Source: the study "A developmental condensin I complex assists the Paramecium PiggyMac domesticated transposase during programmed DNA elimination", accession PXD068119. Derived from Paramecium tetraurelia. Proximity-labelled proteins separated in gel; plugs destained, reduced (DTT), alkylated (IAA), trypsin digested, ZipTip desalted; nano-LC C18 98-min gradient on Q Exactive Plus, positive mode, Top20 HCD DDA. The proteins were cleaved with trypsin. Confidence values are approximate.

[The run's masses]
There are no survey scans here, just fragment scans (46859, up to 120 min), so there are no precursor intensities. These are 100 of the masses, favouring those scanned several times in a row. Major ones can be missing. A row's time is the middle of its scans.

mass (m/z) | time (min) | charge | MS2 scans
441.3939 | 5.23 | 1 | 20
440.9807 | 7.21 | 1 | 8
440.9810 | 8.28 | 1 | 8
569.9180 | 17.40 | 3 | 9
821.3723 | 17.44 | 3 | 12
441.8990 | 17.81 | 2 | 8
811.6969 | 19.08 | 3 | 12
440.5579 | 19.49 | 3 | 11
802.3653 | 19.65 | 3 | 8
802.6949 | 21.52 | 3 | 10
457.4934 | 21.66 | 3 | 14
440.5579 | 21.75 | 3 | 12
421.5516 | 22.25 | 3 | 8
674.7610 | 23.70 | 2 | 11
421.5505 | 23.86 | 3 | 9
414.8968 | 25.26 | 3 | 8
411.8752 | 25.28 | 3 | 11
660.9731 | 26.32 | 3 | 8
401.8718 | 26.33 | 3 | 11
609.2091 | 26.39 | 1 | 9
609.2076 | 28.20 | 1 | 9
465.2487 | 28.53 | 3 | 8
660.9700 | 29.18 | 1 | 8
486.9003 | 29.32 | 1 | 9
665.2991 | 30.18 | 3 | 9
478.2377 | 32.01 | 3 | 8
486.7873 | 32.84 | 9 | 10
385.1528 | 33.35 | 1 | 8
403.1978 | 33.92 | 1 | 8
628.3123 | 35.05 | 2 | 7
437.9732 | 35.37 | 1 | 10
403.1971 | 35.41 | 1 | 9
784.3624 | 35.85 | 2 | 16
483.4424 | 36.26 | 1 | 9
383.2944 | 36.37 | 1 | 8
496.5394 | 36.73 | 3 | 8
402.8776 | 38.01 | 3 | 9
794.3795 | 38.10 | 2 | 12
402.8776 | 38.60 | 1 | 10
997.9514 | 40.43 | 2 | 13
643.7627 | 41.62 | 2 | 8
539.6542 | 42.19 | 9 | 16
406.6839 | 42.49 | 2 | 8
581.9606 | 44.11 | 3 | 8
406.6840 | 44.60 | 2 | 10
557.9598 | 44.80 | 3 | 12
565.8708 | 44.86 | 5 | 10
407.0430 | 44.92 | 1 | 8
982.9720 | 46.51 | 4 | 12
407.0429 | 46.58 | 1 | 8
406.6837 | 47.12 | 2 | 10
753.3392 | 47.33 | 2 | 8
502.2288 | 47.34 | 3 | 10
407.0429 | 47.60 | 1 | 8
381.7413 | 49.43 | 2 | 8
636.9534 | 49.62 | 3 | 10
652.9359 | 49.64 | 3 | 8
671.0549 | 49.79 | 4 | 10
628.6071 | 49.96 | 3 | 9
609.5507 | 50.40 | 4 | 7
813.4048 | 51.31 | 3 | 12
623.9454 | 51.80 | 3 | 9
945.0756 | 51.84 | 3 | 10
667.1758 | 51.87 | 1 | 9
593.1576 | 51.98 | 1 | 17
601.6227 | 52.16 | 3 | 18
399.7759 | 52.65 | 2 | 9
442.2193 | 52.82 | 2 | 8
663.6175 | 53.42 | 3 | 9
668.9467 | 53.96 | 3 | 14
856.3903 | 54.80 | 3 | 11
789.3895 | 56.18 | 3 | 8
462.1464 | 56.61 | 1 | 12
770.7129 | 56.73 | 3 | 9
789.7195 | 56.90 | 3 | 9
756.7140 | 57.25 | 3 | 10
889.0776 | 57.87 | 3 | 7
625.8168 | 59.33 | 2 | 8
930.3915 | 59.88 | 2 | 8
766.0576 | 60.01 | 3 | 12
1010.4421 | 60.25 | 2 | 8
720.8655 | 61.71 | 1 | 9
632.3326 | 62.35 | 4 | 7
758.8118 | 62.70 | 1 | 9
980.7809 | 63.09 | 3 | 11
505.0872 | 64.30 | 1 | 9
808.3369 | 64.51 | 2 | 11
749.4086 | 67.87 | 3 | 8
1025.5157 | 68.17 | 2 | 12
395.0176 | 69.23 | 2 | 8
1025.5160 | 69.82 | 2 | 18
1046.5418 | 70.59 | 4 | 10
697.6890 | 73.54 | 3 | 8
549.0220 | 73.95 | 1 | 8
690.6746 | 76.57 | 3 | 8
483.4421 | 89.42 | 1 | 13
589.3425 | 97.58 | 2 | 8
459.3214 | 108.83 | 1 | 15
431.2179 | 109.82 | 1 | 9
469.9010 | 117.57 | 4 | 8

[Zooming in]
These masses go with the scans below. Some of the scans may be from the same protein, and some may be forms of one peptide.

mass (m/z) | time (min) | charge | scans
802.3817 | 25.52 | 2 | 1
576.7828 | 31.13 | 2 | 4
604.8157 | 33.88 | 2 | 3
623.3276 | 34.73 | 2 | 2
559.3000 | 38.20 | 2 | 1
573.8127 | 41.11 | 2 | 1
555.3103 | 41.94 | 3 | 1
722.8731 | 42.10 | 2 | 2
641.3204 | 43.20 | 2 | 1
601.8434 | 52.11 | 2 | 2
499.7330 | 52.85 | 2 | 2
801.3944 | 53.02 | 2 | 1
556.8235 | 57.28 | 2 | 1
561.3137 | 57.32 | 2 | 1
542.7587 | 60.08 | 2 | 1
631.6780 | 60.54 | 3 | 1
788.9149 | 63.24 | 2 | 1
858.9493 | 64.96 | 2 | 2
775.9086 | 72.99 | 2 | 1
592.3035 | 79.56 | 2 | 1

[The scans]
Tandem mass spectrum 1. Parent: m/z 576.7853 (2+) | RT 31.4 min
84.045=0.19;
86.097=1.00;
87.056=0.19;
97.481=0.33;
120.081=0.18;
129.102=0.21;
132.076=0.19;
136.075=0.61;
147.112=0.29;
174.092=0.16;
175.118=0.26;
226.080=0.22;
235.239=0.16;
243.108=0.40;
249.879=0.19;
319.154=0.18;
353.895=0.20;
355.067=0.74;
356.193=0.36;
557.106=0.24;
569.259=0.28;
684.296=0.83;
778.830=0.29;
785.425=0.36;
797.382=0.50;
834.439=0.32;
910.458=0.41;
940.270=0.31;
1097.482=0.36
Possible identities:
#1 NQIIDYSSGR (prob. 99%)
From: Protein disulfide-isomerase (GSPATT00038399001, A0CHN0)
What each peak is:
* 84.045 = Imm-Q-17
* 86.097 = Imm-L/I
* 87.056 = a1
* 136.075 = Imm-Y
* 175.118 = y1
* 226.080 = b2-17
* 243.108 = b2
* 356.193 = b3
* 569.259 = y5
* 684.296 = y6
* 797.382 = y7
* 910.458 = y8

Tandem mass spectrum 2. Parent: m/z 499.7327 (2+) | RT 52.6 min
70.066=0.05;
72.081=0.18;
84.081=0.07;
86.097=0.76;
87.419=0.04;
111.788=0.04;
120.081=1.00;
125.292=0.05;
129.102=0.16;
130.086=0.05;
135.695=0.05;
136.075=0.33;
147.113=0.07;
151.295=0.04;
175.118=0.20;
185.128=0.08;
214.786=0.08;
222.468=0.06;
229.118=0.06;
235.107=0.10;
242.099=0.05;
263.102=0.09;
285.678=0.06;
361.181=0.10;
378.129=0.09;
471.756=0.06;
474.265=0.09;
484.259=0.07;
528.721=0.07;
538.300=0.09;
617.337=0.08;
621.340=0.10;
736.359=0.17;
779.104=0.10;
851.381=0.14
Possible identities:
#1 FDDFLADR (prob. 99%)
From: lipid-A-disaccharide synthase (GSPATT00034709001, A0C364)
What each peak is:
* 86.097 = Imm-L/I
* 120.081 = Imm-F
* 175.118 = y1
* 185.128 = int. LA
* 235.107 = a2
* 263.102 = b2
* 361.181 = y3
* 378.129 = b3
* 474.265 = y4
* 621.340 = y5
* 736.359 = y6
* 851.381 = y7

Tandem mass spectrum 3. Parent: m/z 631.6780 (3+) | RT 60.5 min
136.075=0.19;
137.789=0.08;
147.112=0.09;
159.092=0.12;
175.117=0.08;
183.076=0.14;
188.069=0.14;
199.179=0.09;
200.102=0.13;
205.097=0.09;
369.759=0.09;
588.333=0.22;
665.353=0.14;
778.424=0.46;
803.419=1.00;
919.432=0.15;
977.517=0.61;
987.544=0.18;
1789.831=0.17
Possible identities:
#1 AQGLSHIAQAISQAEQLK (prob. 90%)
From: Uncharacterized protein (GSPATT00022104001, A0E0W9)
What each peak is:
* 147.112 = y1
* 183.076 = b2-17
* 200.102 = b2
* 588.333 = y5
* 778.424 = b8
* 803.419 = y7
* 977.517 = b10
* 987.544 = y9

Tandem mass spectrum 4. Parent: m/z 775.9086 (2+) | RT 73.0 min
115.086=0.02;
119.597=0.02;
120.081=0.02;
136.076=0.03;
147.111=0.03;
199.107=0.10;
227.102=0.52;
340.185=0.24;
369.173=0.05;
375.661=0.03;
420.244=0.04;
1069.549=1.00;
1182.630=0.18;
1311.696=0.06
Possible identities:
#1 AAPELPEYLFATTK (prob. 90%)
From: Uncharacterized protein (GSPATT00022104001, A0E0W9)
What each peak is:
* 115.086 = a2
* 120.081 = Imm-F
* 136.076 = Imm-Y
* 147.111 = y1
* 199.107 = int. PE-28
* 227.102 = int. PE
* 340.185 = int. PEL
* 369.173 = b4
* 420.244 = y4
* 1069.549 = y9
* 1182.630 = y10
* 1311.696 = y11

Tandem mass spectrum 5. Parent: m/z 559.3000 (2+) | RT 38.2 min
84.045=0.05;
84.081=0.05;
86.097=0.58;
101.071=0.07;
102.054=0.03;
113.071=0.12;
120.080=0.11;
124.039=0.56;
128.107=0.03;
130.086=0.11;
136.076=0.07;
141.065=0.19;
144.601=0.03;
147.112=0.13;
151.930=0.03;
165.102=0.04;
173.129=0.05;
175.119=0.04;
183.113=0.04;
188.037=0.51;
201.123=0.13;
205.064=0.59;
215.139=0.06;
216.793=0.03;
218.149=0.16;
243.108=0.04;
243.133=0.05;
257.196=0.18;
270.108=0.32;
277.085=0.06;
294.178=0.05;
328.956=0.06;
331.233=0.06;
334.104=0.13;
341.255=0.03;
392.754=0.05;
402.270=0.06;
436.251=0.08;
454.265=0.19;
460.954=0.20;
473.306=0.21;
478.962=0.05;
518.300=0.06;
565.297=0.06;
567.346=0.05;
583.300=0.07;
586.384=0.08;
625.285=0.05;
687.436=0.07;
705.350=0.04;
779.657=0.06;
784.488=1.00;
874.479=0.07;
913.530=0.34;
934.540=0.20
Possible identities:
#1 GM[Oxidation]EPTIAAIAK (prob. 99%)
From: Chromosome undetermined scaffold_13, whole genome shotgun sequence (GSPATT00005547001, A0BUT4)
What each peak is:
* 84.045 = Imm-E-18
* 84.081 = Imm-K-17
* 86.097 = Imm-L/I
* 102.054 = Imm-E
* 130.086 = y1-17
* 141.065 = b2-64
* 147.112 = y1
* 201.123 = y2-17
* 205.064 = b2
* 215.139 = int. TI
* 218.149 = y2
* 270.108 = b3-64
* 277.085 = int. M[Oxidation]E
* 331.233 = y3
* 334.104 = b3
* 402.270 = y4
* 454.265 = int. PTIAA
* 473.306 = y5
* 567.346 = int. PTIAAI
* 586.384 = y6
* 687.436 = y7
* 784.488 = y8
* 913.530 = y9

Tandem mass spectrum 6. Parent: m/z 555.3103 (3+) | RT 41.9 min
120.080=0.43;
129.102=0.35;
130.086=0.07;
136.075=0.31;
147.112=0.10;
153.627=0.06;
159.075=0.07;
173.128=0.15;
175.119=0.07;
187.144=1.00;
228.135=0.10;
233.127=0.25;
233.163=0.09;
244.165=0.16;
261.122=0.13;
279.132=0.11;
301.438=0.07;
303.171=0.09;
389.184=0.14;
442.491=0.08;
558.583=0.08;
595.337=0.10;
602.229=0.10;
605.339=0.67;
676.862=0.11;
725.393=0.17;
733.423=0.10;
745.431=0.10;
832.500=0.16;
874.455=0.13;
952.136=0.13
Possible identities:
#1 TIPYQQTVKPSFVR (prob. 99%)
From: Uncharacterized protein (GSPATT00023537001, A0E4Z4)
What each peak is:
* 120.080 = Imm-F
* 136.075 = Imm-Y
* 175.119 = y1
* 187.144 = a2
* 233.127 = int. PY-28
* 261.122 = int. PY
* 303.171 = y5^2
* 595.337 = y10^2
* 605.339 = y5
* 676.862 = y11^2
* 725.393 = y12^2
* 733.423 = y6
* 832.500 = y7

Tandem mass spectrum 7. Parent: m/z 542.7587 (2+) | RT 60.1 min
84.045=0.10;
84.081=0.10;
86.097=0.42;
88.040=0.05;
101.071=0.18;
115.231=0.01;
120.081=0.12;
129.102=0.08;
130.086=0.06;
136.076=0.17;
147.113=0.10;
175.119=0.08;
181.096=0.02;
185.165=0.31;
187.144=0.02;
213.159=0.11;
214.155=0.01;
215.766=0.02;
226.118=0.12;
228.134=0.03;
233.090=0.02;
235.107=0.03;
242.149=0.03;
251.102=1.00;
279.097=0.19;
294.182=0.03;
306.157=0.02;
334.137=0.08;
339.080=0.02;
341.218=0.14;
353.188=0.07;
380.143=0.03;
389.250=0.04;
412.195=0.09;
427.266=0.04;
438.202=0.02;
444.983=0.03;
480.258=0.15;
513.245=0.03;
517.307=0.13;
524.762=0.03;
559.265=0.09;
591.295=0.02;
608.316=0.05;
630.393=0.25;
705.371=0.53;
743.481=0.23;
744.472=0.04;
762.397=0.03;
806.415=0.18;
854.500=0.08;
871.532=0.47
Possible identities:
#1 DYTPQWFK (prob. 99%)
From: Uncharacterized protein (GSPATT00023537001, A0E4Z4)
What each peak is:
* 84.045 = Imm-Q-17
* 84.081 = Imm-K-17
* 88.040 = a1
* 101.071 = Imm-Q
* 120.081 = Imm-F
* 129.102 = y1-18
* 130.086 = y1-17
* 136.076 = Imm-Y
* 147.113 = y1
* 226.118 = int. PQ
* 251.102 = a2
* 279.097 = b2
* 294.182 = y2
* 353.188 = y5^2
* 380.143 = b3
* 412.195 = int. PQW
* 480.258 = y3
* 513.245 = int. TPQW
* 559.265 = int. PQWF
* 591.295 = y4-17
* 608.316 = y4
* 705.371 = y5
* 806.415 = y6

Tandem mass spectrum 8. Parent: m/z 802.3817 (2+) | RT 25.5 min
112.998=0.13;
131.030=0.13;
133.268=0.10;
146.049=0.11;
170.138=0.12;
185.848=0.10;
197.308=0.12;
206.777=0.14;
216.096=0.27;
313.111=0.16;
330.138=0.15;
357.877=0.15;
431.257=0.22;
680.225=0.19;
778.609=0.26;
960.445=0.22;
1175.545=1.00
Possible identities:
#1 QSNVSQEEAAELNGK (prob. 90%)
From: Uncharacterized protein (GSPATT00022104001, A0E0W9)
What each peak is:
* 216.096 = b2
* 313.111 = b3-17
* 330.138 = b3
* 431.257 = y4
* 1175.545 = y11

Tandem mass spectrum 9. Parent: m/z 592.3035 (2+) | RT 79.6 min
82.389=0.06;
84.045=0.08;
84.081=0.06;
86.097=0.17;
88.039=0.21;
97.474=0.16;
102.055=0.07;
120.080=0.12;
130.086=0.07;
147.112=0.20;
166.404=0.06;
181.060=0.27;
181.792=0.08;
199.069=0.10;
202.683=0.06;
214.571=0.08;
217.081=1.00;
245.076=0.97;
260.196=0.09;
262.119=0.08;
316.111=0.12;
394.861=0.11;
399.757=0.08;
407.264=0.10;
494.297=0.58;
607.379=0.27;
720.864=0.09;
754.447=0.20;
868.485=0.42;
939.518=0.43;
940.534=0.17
Possible identities:
#1 DEANFISFLK (prob. 99%)
From: Protein disulfide-isomerase (GSPATT00038399001, A0CHN0)
What each peak is:
* 84.045 = Imm-E-18
* 84.081 = Imm-K-17
* 86.097 = Imm-L/I
* 88.039 = a1
* 102.055 = Imm-E
* 120.080 = Imm-F
* 130.086 = y1-17
* 147.112 = y1
* 217.081 = a2
* 245.076 = b2
* 260.196 = y2
* 262.119 = int. NF
* 316.111 = b3
* 407.264 = y3
* 494.297 = y4
* 607.379 = y5
* 754.447 = y6
* 868.485 = y7
* 939.518 = y8

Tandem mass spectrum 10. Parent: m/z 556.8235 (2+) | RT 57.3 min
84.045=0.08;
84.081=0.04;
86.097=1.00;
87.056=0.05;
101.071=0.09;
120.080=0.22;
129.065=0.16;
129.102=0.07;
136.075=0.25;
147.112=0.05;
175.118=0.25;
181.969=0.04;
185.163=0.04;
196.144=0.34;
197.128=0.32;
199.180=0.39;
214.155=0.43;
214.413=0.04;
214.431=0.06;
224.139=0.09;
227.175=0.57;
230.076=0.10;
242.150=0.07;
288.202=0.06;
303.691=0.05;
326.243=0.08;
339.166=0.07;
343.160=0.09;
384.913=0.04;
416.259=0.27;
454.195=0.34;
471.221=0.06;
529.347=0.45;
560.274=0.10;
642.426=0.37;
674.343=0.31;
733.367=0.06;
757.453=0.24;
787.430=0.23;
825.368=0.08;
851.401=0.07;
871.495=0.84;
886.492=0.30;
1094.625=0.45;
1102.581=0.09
Possible identities:
#1 QINDLLQIR (prob. 99%)
From: Rieske domain-containing protein (GSPATT00006516001, A0C5F0)
What each peak is:
* 84.045 = Imm-Q-17
* 86.097 = Imm-L/I
* 87.056 = Imm-N
* 101.071 = a1
* 175.118 = y1
* 214.155 = a2
* 224.139 = b2-18
* 230.076 = int. ND
* 242.150 = b2
* 288.202 = y2
* 339.166 = b3-17
* 343.160 = int. IND
* 416.259 = y3
* 454.195 = b4-17
* 471.221 = b4
* 529.347 = y4
* 642.426 = y5
* 757.453 = y6
* 871.495 = y7
Likely interfering peptide: ILVLGLDNAGK, charge 2, m/z 556.84; its peaks: y1 147.112, b2 227.175, b3 326.243, y7 674.343, y8 787.430, y9 886.492

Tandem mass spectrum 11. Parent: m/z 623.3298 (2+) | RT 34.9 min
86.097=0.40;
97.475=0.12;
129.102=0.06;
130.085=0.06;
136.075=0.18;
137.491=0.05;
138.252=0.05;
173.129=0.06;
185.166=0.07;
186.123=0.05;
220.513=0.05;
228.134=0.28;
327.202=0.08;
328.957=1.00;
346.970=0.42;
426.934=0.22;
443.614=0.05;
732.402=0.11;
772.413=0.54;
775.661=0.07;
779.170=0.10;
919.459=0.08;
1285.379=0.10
Possible identities:
#1 LNVM[Oxidation]PSAQELK (prob. 75%)
From: Rieske domain-containing protein (GSPATT00006516001, A0C5F0), if the peptide is right
What each peak is:
* 86.097 = Imm-L/I
* 129.102 = y1-18
* 130.085 = y1-17
* 228.134 = b2
* 327.202 = b3
* 772.413 = y7
* 919.459 = y8

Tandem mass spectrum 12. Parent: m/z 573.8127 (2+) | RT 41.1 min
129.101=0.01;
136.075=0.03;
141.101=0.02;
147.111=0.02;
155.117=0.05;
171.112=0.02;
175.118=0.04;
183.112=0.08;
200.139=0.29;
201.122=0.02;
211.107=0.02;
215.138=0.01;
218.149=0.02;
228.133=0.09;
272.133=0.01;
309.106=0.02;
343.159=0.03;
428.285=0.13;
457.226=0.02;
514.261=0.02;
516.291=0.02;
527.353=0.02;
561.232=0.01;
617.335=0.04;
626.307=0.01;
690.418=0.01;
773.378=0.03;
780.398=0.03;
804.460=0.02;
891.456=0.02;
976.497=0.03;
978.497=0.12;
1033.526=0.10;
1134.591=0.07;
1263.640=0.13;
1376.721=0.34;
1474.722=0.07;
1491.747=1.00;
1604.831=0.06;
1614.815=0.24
Possible identities:
#1 IGGDNYVPLAK (prob. 99%)
From: Protein disulfide-isomerase (GSPATT00038399001, A0CHN0)
What each peak is:
* 129.101 = y1-18
* 136.075 = Imm-Y
* 147.111 = y1
* 171.112 = b2
* 200.139 = a3
* 201.122 = y2-17
* 218.149 = y2
* 228.133 = b3
* 343.159 = b4
* 428.285 = y4
* 527.353 = y5
* 690.418 = y6
* 804.460 = y7
* 976.497 = y9
* 1033.526 = y10
Likely interfering peptide: NLDIERPTYTNLNR, charge 3, m/z 573.63; its peaks: y1 175.118, y4 516.291, y5 617.335, y6 780.398, y8 978.497, y9 1134.591, y10 1263.640, y11 1376.721, y12 1491.747, y13 1604.831

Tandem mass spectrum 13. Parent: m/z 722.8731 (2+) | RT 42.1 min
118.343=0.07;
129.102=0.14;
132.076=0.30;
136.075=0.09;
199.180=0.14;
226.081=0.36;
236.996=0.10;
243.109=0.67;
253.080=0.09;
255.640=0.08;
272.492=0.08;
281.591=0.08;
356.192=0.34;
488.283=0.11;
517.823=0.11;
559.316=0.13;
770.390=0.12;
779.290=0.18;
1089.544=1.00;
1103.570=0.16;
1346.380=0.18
Possible identities:
#1 NQLTDNSLANLNK (prob. 90%)
From: Uncharacterized protein (GSPATT00022104001, A0E0W9)
What each peak is:
* 129.102 = y1-18
* 226.081 = b2-17
* 243.109 = b2
* 356.192 = b3
* 488.283 = y4
* 559.316 = y5
* 1089.544 = y10

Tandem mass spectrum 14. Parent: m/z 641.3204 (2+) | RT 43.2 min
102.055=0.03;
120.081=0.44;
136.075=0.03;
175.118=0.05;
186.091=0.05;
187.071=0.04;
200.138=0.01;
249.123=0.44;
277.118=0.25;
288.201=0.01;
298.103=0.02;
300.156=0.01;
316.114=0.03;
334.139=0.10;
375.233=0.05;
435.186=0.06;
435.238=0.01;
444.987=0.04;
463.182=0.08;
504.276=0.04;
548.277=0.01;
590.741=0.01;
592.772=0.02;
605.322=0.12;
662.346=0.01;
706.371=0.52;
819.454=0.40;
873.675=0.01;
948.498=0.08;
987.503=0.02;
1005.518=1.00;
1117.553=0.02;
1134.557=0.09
Possible identities:
#1 FEGEITTESLR (prob. 99%)
From: Protein disulfide-isomerase (GSPATT00038399001, A0CHN0)
What each peak is:
* 102.055 = Imm-E
* 120.081 = Imm-F
* 175.118 = y1
* 187.071 = int. EG
* 249.123 = a2
* 277.118 = b2
* 288.201 = y2
* 298.103 = int. EGE-18
* 300.156 = int. GEI
* 316.114 = int. EGE
* 334.139 = b3
* 375.233 = y3
* 435.186 = a4
* 463.182 = b4
* 504.276 = y4
* 605.322 = y5
* 706.371 = y6
* 819.454 = y7
* 948.498 = y8
* 987.503 = y9-18
* 1005.518 = y9
* 1134.557 = y10

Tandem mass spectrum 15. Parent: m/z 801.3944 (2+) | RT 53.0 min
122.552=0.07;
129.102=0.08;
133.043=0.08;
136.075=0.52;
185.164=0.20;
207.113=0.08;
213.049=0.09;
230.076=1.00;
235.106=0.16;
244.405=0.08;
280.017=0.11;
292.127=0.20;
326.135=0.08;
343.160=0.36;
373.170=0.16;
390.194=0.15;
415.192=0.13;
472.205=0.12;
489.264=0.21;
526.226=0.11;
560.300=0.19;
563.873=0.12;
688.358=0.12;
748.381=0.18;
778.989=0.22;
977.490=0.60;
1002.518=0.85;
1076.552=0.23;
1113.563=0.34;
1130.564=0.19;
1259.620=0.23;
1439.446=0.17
Possible identities:
#1 DNLEQSLNQAVQDK (prob. 99%)
From: Uncharacterized protein (GSPATT00022104001, A0E0W9)
What each peak is:
* 129.102 = y1-18
* 213.049 = b2-17
* 230.076 = b2
* 326.135 = b3-17
* 343.160 = b3
* 373.170 = y3-17
* 390.194 = y3
* 472.205 = b4
* 489.264 = y4
* 560.300 = y5
* 688.358 = y6
* 1002.518 = y9
* 1130.564 = y10
* 1259.620 = y11

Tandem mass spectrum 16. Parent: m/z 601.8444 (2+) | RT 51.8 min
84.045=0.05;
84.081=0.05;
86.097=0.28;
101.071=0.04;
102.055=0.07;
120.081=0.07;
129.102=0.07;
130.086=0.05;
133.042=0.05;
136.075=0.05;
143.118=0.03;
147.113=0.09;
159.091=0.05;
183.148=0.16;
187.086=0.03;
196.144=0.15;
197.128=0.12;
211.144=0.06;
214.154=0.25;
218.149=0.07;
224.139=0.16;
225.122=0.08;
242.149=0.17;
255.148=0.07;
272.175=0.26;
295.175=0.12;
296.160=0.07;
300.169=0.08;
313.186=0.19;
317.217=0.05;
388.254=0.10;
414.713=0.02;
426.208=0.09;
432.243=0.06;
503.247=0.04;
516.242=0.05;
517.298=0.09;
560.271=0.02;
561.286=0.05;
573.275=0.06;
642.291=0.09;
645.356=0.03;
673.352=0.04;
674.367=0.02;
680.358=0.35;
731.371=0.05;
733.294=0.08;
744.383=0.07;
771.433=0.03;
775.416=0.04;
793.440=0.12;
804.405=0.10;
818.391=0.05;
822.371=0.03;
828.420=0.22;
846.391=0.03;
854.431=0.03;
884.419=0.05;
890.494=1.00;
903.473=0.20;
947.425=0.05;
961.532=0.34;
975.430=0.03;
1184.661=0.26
Possible identities:
#1 QLAPIYEGLAK (prob. 99%)
From: Protein disulfide-isomerase (GSPATT00038399001, A0CHN0)
What each peak is:
* 84.045 = Imm-E-18
* 84.081 = Imm-K-17
* 86.097 = Imm-L/I
* 101.071 = a1
* 102.055 = Imm-E
* 129.102 = y1-18
* 130.086 = y1-17
* 136.075 = Imm-Y
* 147.113 = y1
* 183.148 = int. PI-28
* 211.144 = int. PI
* 214.154 = a2
* 218.149 = y2
* 224.139 = b2-18
* 225.122 = b2-17
* 242.149 = b2
* 295.175 = b3-18
* 296.160 = b3-17
* 313.186 = b3
* 388.254 = y4
* 503.247 = int. PIYE
* 517.298 = y5
* 560.271 = int. PIYEG
* 673.352 = int. PIYEGL
* 680.358 = y6
* 793.440 = y7
* 854.431 = b8-18
* 890.494 = y8
* 961.532 = y9

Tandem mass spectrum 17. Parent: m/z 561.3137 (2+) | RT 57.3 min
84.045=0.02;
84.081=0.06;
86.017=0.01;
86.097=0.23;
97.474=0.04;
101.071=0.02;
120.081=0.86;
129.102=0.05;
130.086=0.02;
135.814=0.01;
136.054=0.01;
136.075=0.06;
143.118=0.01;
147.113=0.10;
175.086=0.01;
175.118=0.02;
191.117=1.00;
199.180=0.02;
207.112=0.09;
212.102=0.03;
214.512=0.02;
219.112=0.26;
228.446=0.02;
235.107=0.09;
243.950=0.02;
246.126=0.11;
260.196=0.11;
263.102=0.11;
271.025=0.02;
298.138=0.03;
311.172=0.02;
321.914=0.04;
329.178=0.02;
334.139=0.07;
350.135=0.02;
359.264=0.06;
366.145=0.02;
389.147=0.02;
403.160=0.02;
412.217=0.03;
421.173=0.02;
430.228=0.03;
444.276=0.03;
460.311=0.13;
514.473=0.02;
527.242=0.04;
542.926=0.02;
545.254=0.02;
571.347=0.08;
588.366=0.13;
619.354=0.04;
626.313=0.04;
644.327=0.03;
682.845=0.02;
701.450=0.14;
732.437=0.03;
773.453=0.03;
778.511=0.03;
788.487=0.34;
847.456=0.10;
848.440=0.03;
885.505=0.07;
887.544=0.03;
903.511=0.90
Possible identities:
#1 AFDSLQTVLK (prob. 99%)
From: Uncharacterized protein (GSPATT00022104001, A0E0W9)
What each peak is:
* 84.045 = Imm-Q-17
* 84.081 = Imm-K-17
* 86.097 = Imm-L/I
* 101.071 = Imm-Q
* 120.081 = Imm-F
* 129.102 = y1-18
* 130.086 = y1-17
* 147.113 = y1
* 191.117 = a2
* 219.112 = b2
* 235.107 = int. FD-28
* 260.196 = y2
* 263.102 = int. FD
* 311.172 = int. SLQ-18
* 329.178 = int. SLQ
* 334.139 = b3
* 350.135 = int. FDS
* 359.264 = y3
* 403.160 = b4-18
* 421.173 = b4
* 430.228 = int. SLQT
* 460.311 = y4
* 571.347 = y5-17
* 588.366 = y5
* 701.450 = y6
* 788.487 = y7
* 885.505 = y8-18
* 903.511 = y8

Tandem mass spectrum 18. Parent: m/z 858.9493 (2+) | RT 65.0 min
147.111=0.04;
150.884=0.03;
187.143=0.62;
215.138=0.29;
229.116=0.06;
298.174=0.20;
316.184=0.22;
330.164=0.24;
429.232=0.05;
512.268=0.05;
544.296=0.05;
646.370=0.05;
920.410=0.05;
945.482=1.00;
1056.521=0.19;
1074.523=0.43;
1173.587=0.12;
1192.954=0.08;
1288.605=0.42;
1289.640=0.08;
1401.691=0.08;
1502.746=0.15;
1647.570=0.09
Possible identities:
#1 TITLDVEPSDTIDAVK (prob. 99%)
From: Chromosome undetermined scaffold_13, whole genome shotgun sequence (GSPATT00005547001, A0BUT4)
What each peak is:
* 147.111 = y1
* 187.143 = a2
* 215.138 = b2
* 229.116 = int. LD
* 298.174 = b3-18
* 316.184 = b3
* 330.164 = int. TLD
* 429.232 = int. TLDV
* 544.296 = b5
* 646.370 = y6
* 945.482 = y9
* 1056.521 = y10-18
* 1074.523 = y10
* 1173.587 = y11
* 1288.605 = y12
* 1401.691 = y13
* 1502.746 = y14

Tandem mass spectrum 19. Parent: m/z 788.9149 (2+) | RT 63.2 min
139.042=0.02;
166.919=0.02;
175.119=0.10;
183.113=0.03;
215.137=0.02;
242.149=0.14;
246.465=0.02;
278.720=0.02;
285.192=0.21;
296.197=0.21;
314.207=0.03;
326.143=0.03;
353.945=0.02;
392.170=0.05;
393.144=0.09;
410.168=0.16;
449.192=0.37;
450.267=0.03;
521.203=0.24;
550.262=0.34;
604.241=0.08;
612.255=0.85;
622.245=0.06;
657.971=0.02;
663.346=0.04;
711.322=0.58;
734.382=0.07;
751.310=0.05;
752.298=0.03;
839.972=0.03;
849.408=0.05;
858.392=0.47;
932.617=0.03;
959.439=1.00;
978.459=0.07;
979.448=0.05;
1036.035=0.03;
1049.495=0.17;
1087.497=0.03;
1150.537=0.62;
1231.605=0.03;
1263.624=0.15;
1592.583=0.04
Possible identities:
#1 VTIITAEDALPYDR (prob. 99%)
From: Rieske domain-containing protein (GSPATT00006516001, A0C5F0)
What each peak is:
* 175.119 = y1
* 183.113 = b2-18
* 296.197 = b3-18
* 314.207 = b3
* 550.262 = y4
* 663.346 = y5
* 734.382 = y6
* 849.408 = y7
* 978.459 = y8
* 1049.495 = y9
* 1150.537 = y10
* 1263.624 = y11

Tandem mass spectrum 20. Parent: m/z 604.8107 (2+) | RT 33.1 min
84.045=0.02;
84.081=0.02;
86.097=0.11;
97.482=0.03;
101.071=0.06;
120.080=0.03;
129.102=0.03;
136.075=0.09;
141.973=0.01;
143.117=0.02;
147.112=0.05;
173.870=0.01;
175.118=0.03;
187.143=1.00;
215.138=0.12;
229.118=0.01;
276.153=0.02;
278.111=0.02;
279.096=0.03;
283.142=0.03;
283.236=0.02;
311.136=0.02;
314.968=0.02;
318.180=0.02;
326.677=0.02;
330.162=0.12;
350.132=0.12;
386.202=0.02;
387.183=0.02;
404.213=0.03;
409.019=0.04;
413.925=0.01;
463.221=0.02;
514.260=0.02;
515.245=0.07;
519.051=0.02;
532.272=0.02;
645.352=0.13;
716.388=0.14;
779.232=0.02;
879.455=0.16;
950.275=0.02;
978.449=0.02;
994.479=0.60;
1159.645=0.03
Possible identities:
#1 TIDYALQQEK (prob. 99%)
From: Uncharacterized protein (GSPATT00023537001, A0E4Z4)
What each peak is:
* 84.045 = Imm-E-18
* 84.081 = Imm-K-17
* 86.097 = Imm-L/I
* 101.071 = Imm-Q
* 129.102 = y1-18
* 136.075 = Imm-Y
* 147.112 = y1
* 187.143 = a2
* 215.138 = b2
* 229.118 = int. ID
* 276.153 = y2
* 279.096 = int. DY
* 330.162 = b3
* 350.132 = int. DYA
* 386.202 = y3-18
* 387.183 = y3-17
* 404.213 = y3
* 514.260 = y4-18
* 515.245 = y4-17
* 532.272 = y4
* 645.352 = y5
* 716.388 = y6
* 879.455 = y7
* 994.479 = y8

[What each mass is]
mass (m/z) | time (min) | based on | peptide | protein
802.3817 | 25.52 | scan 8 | QSNVSQEEAAELNGK | Uncharacterized protein (A0E0W9)
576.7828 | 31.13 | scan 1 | NQIIDYSSGR | Protein disulfide-isomerase (A0CHN0)
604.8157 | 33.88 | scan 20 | TIDYALQQEK | Uncharacterized protein (A0E4Z4)
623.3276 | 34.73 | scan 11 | LNVM[Oxidation]PSAQELK (uncertain) | Rieske domain-containing protein (A0C5F0), if the peptide is right
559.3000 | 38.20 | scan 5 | GM[Oxidation]EPTIAAIAK | Chromosome undetermined scaffold_13, whole genome shotgun sequence (A0BUT4)
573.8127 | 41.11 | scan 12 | IGGDNYVPLAK | Protein disulfide-isomerase (A0CHN0)
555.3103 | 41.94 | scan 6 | TIPYQQTVKPSFVR | Uncharacterized protein (A0E4Z4)
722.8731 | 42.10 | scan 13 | NQLTDNSLANLNK | Uncharacterized protein (A0E0W9)
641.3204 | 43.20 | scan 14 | FEGEITTESLR | Protein disulfide-isomerase (A0CHN0)
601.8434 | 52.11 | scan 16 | QLAPIYEGLAK | Protein disulfide-isomerase (A0CHN0)
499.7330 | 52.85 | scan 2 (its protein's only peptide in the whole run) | FDDFLADR | lipid-A-disaccharide synthase (A0C364) (rests on one peptide)
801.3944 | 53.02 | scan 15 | DNLEQSLNQAVQDK | Uncharacterized protein (A0E0W9)
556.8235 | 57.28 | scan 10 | QINDLLQIR | Rieske domain-containing protein (A0C5F0)
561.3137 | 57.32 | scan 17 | AFDSLQTVLK | Uncharacterized protein (A0E0W9)
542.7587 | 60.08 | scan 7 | DYTPQWFK | Uncharacterized protein (A0E4Z4)
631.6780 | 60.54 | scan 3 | AQGLSHIAQAISQAEQLK | Uncharacterized protein (A0E0W9)
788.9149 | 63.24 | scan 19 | VTIITAEDALPYDR | Rieske domain-containing protein (A0C5F0)
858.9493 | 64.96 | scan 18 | TITLDVEPSDTIDAVK | Chromosome undetermined scaffold_13, whole genome shotgun sequence (A0BUT4)
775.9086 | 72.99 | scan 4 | AAPELPEYLFATTK | Uncharacterized protein (A0E0W9)
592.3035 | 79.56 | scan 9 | DEANFISFLK | Protein disulfide-isomerase (A0CHN0)

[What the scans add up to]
- Scans 1, 9, 12, 14 and 16: 5 peptides of Protein disulfide-isomerase (GSPATT00038399001, A0CHN0). These scans cover residues 71-81, 327-337, 398-408 and 448-467 of its 483 residues.
- Scans 3, 4, 8, 13, 15 and 17: 6 peptides of Uncharacterized protein (GSPATT00022104001, A0E0W9). These scans cover residues 135-144, 168-181, 206-219, 316-333, 470-482 and 558-572 of its 578 residues.
- Scans 5 and 18: 2 peptides of Chromosome undetermined scaffold_13, whole genome shotgun sequence (GSPATT00005547001, A0BUT4). These scans cover residues 12-27 and 77-87 of its 129 residues.
- Scans 6, 7 and 20: 3 peptides of Uncharacterized protein (GSPATT00023537001, A0E4Z4). These scans cover residues 13-34 and 97-106 of its 117 residues.
- Scans 10 and 19: 2 peptides of Rieske domain-containing protein (GSPATT00006516001, A0C5F0). These scans cover residues 198-211 and 295-303 of its 594 residues. Scan 11 may belong here too.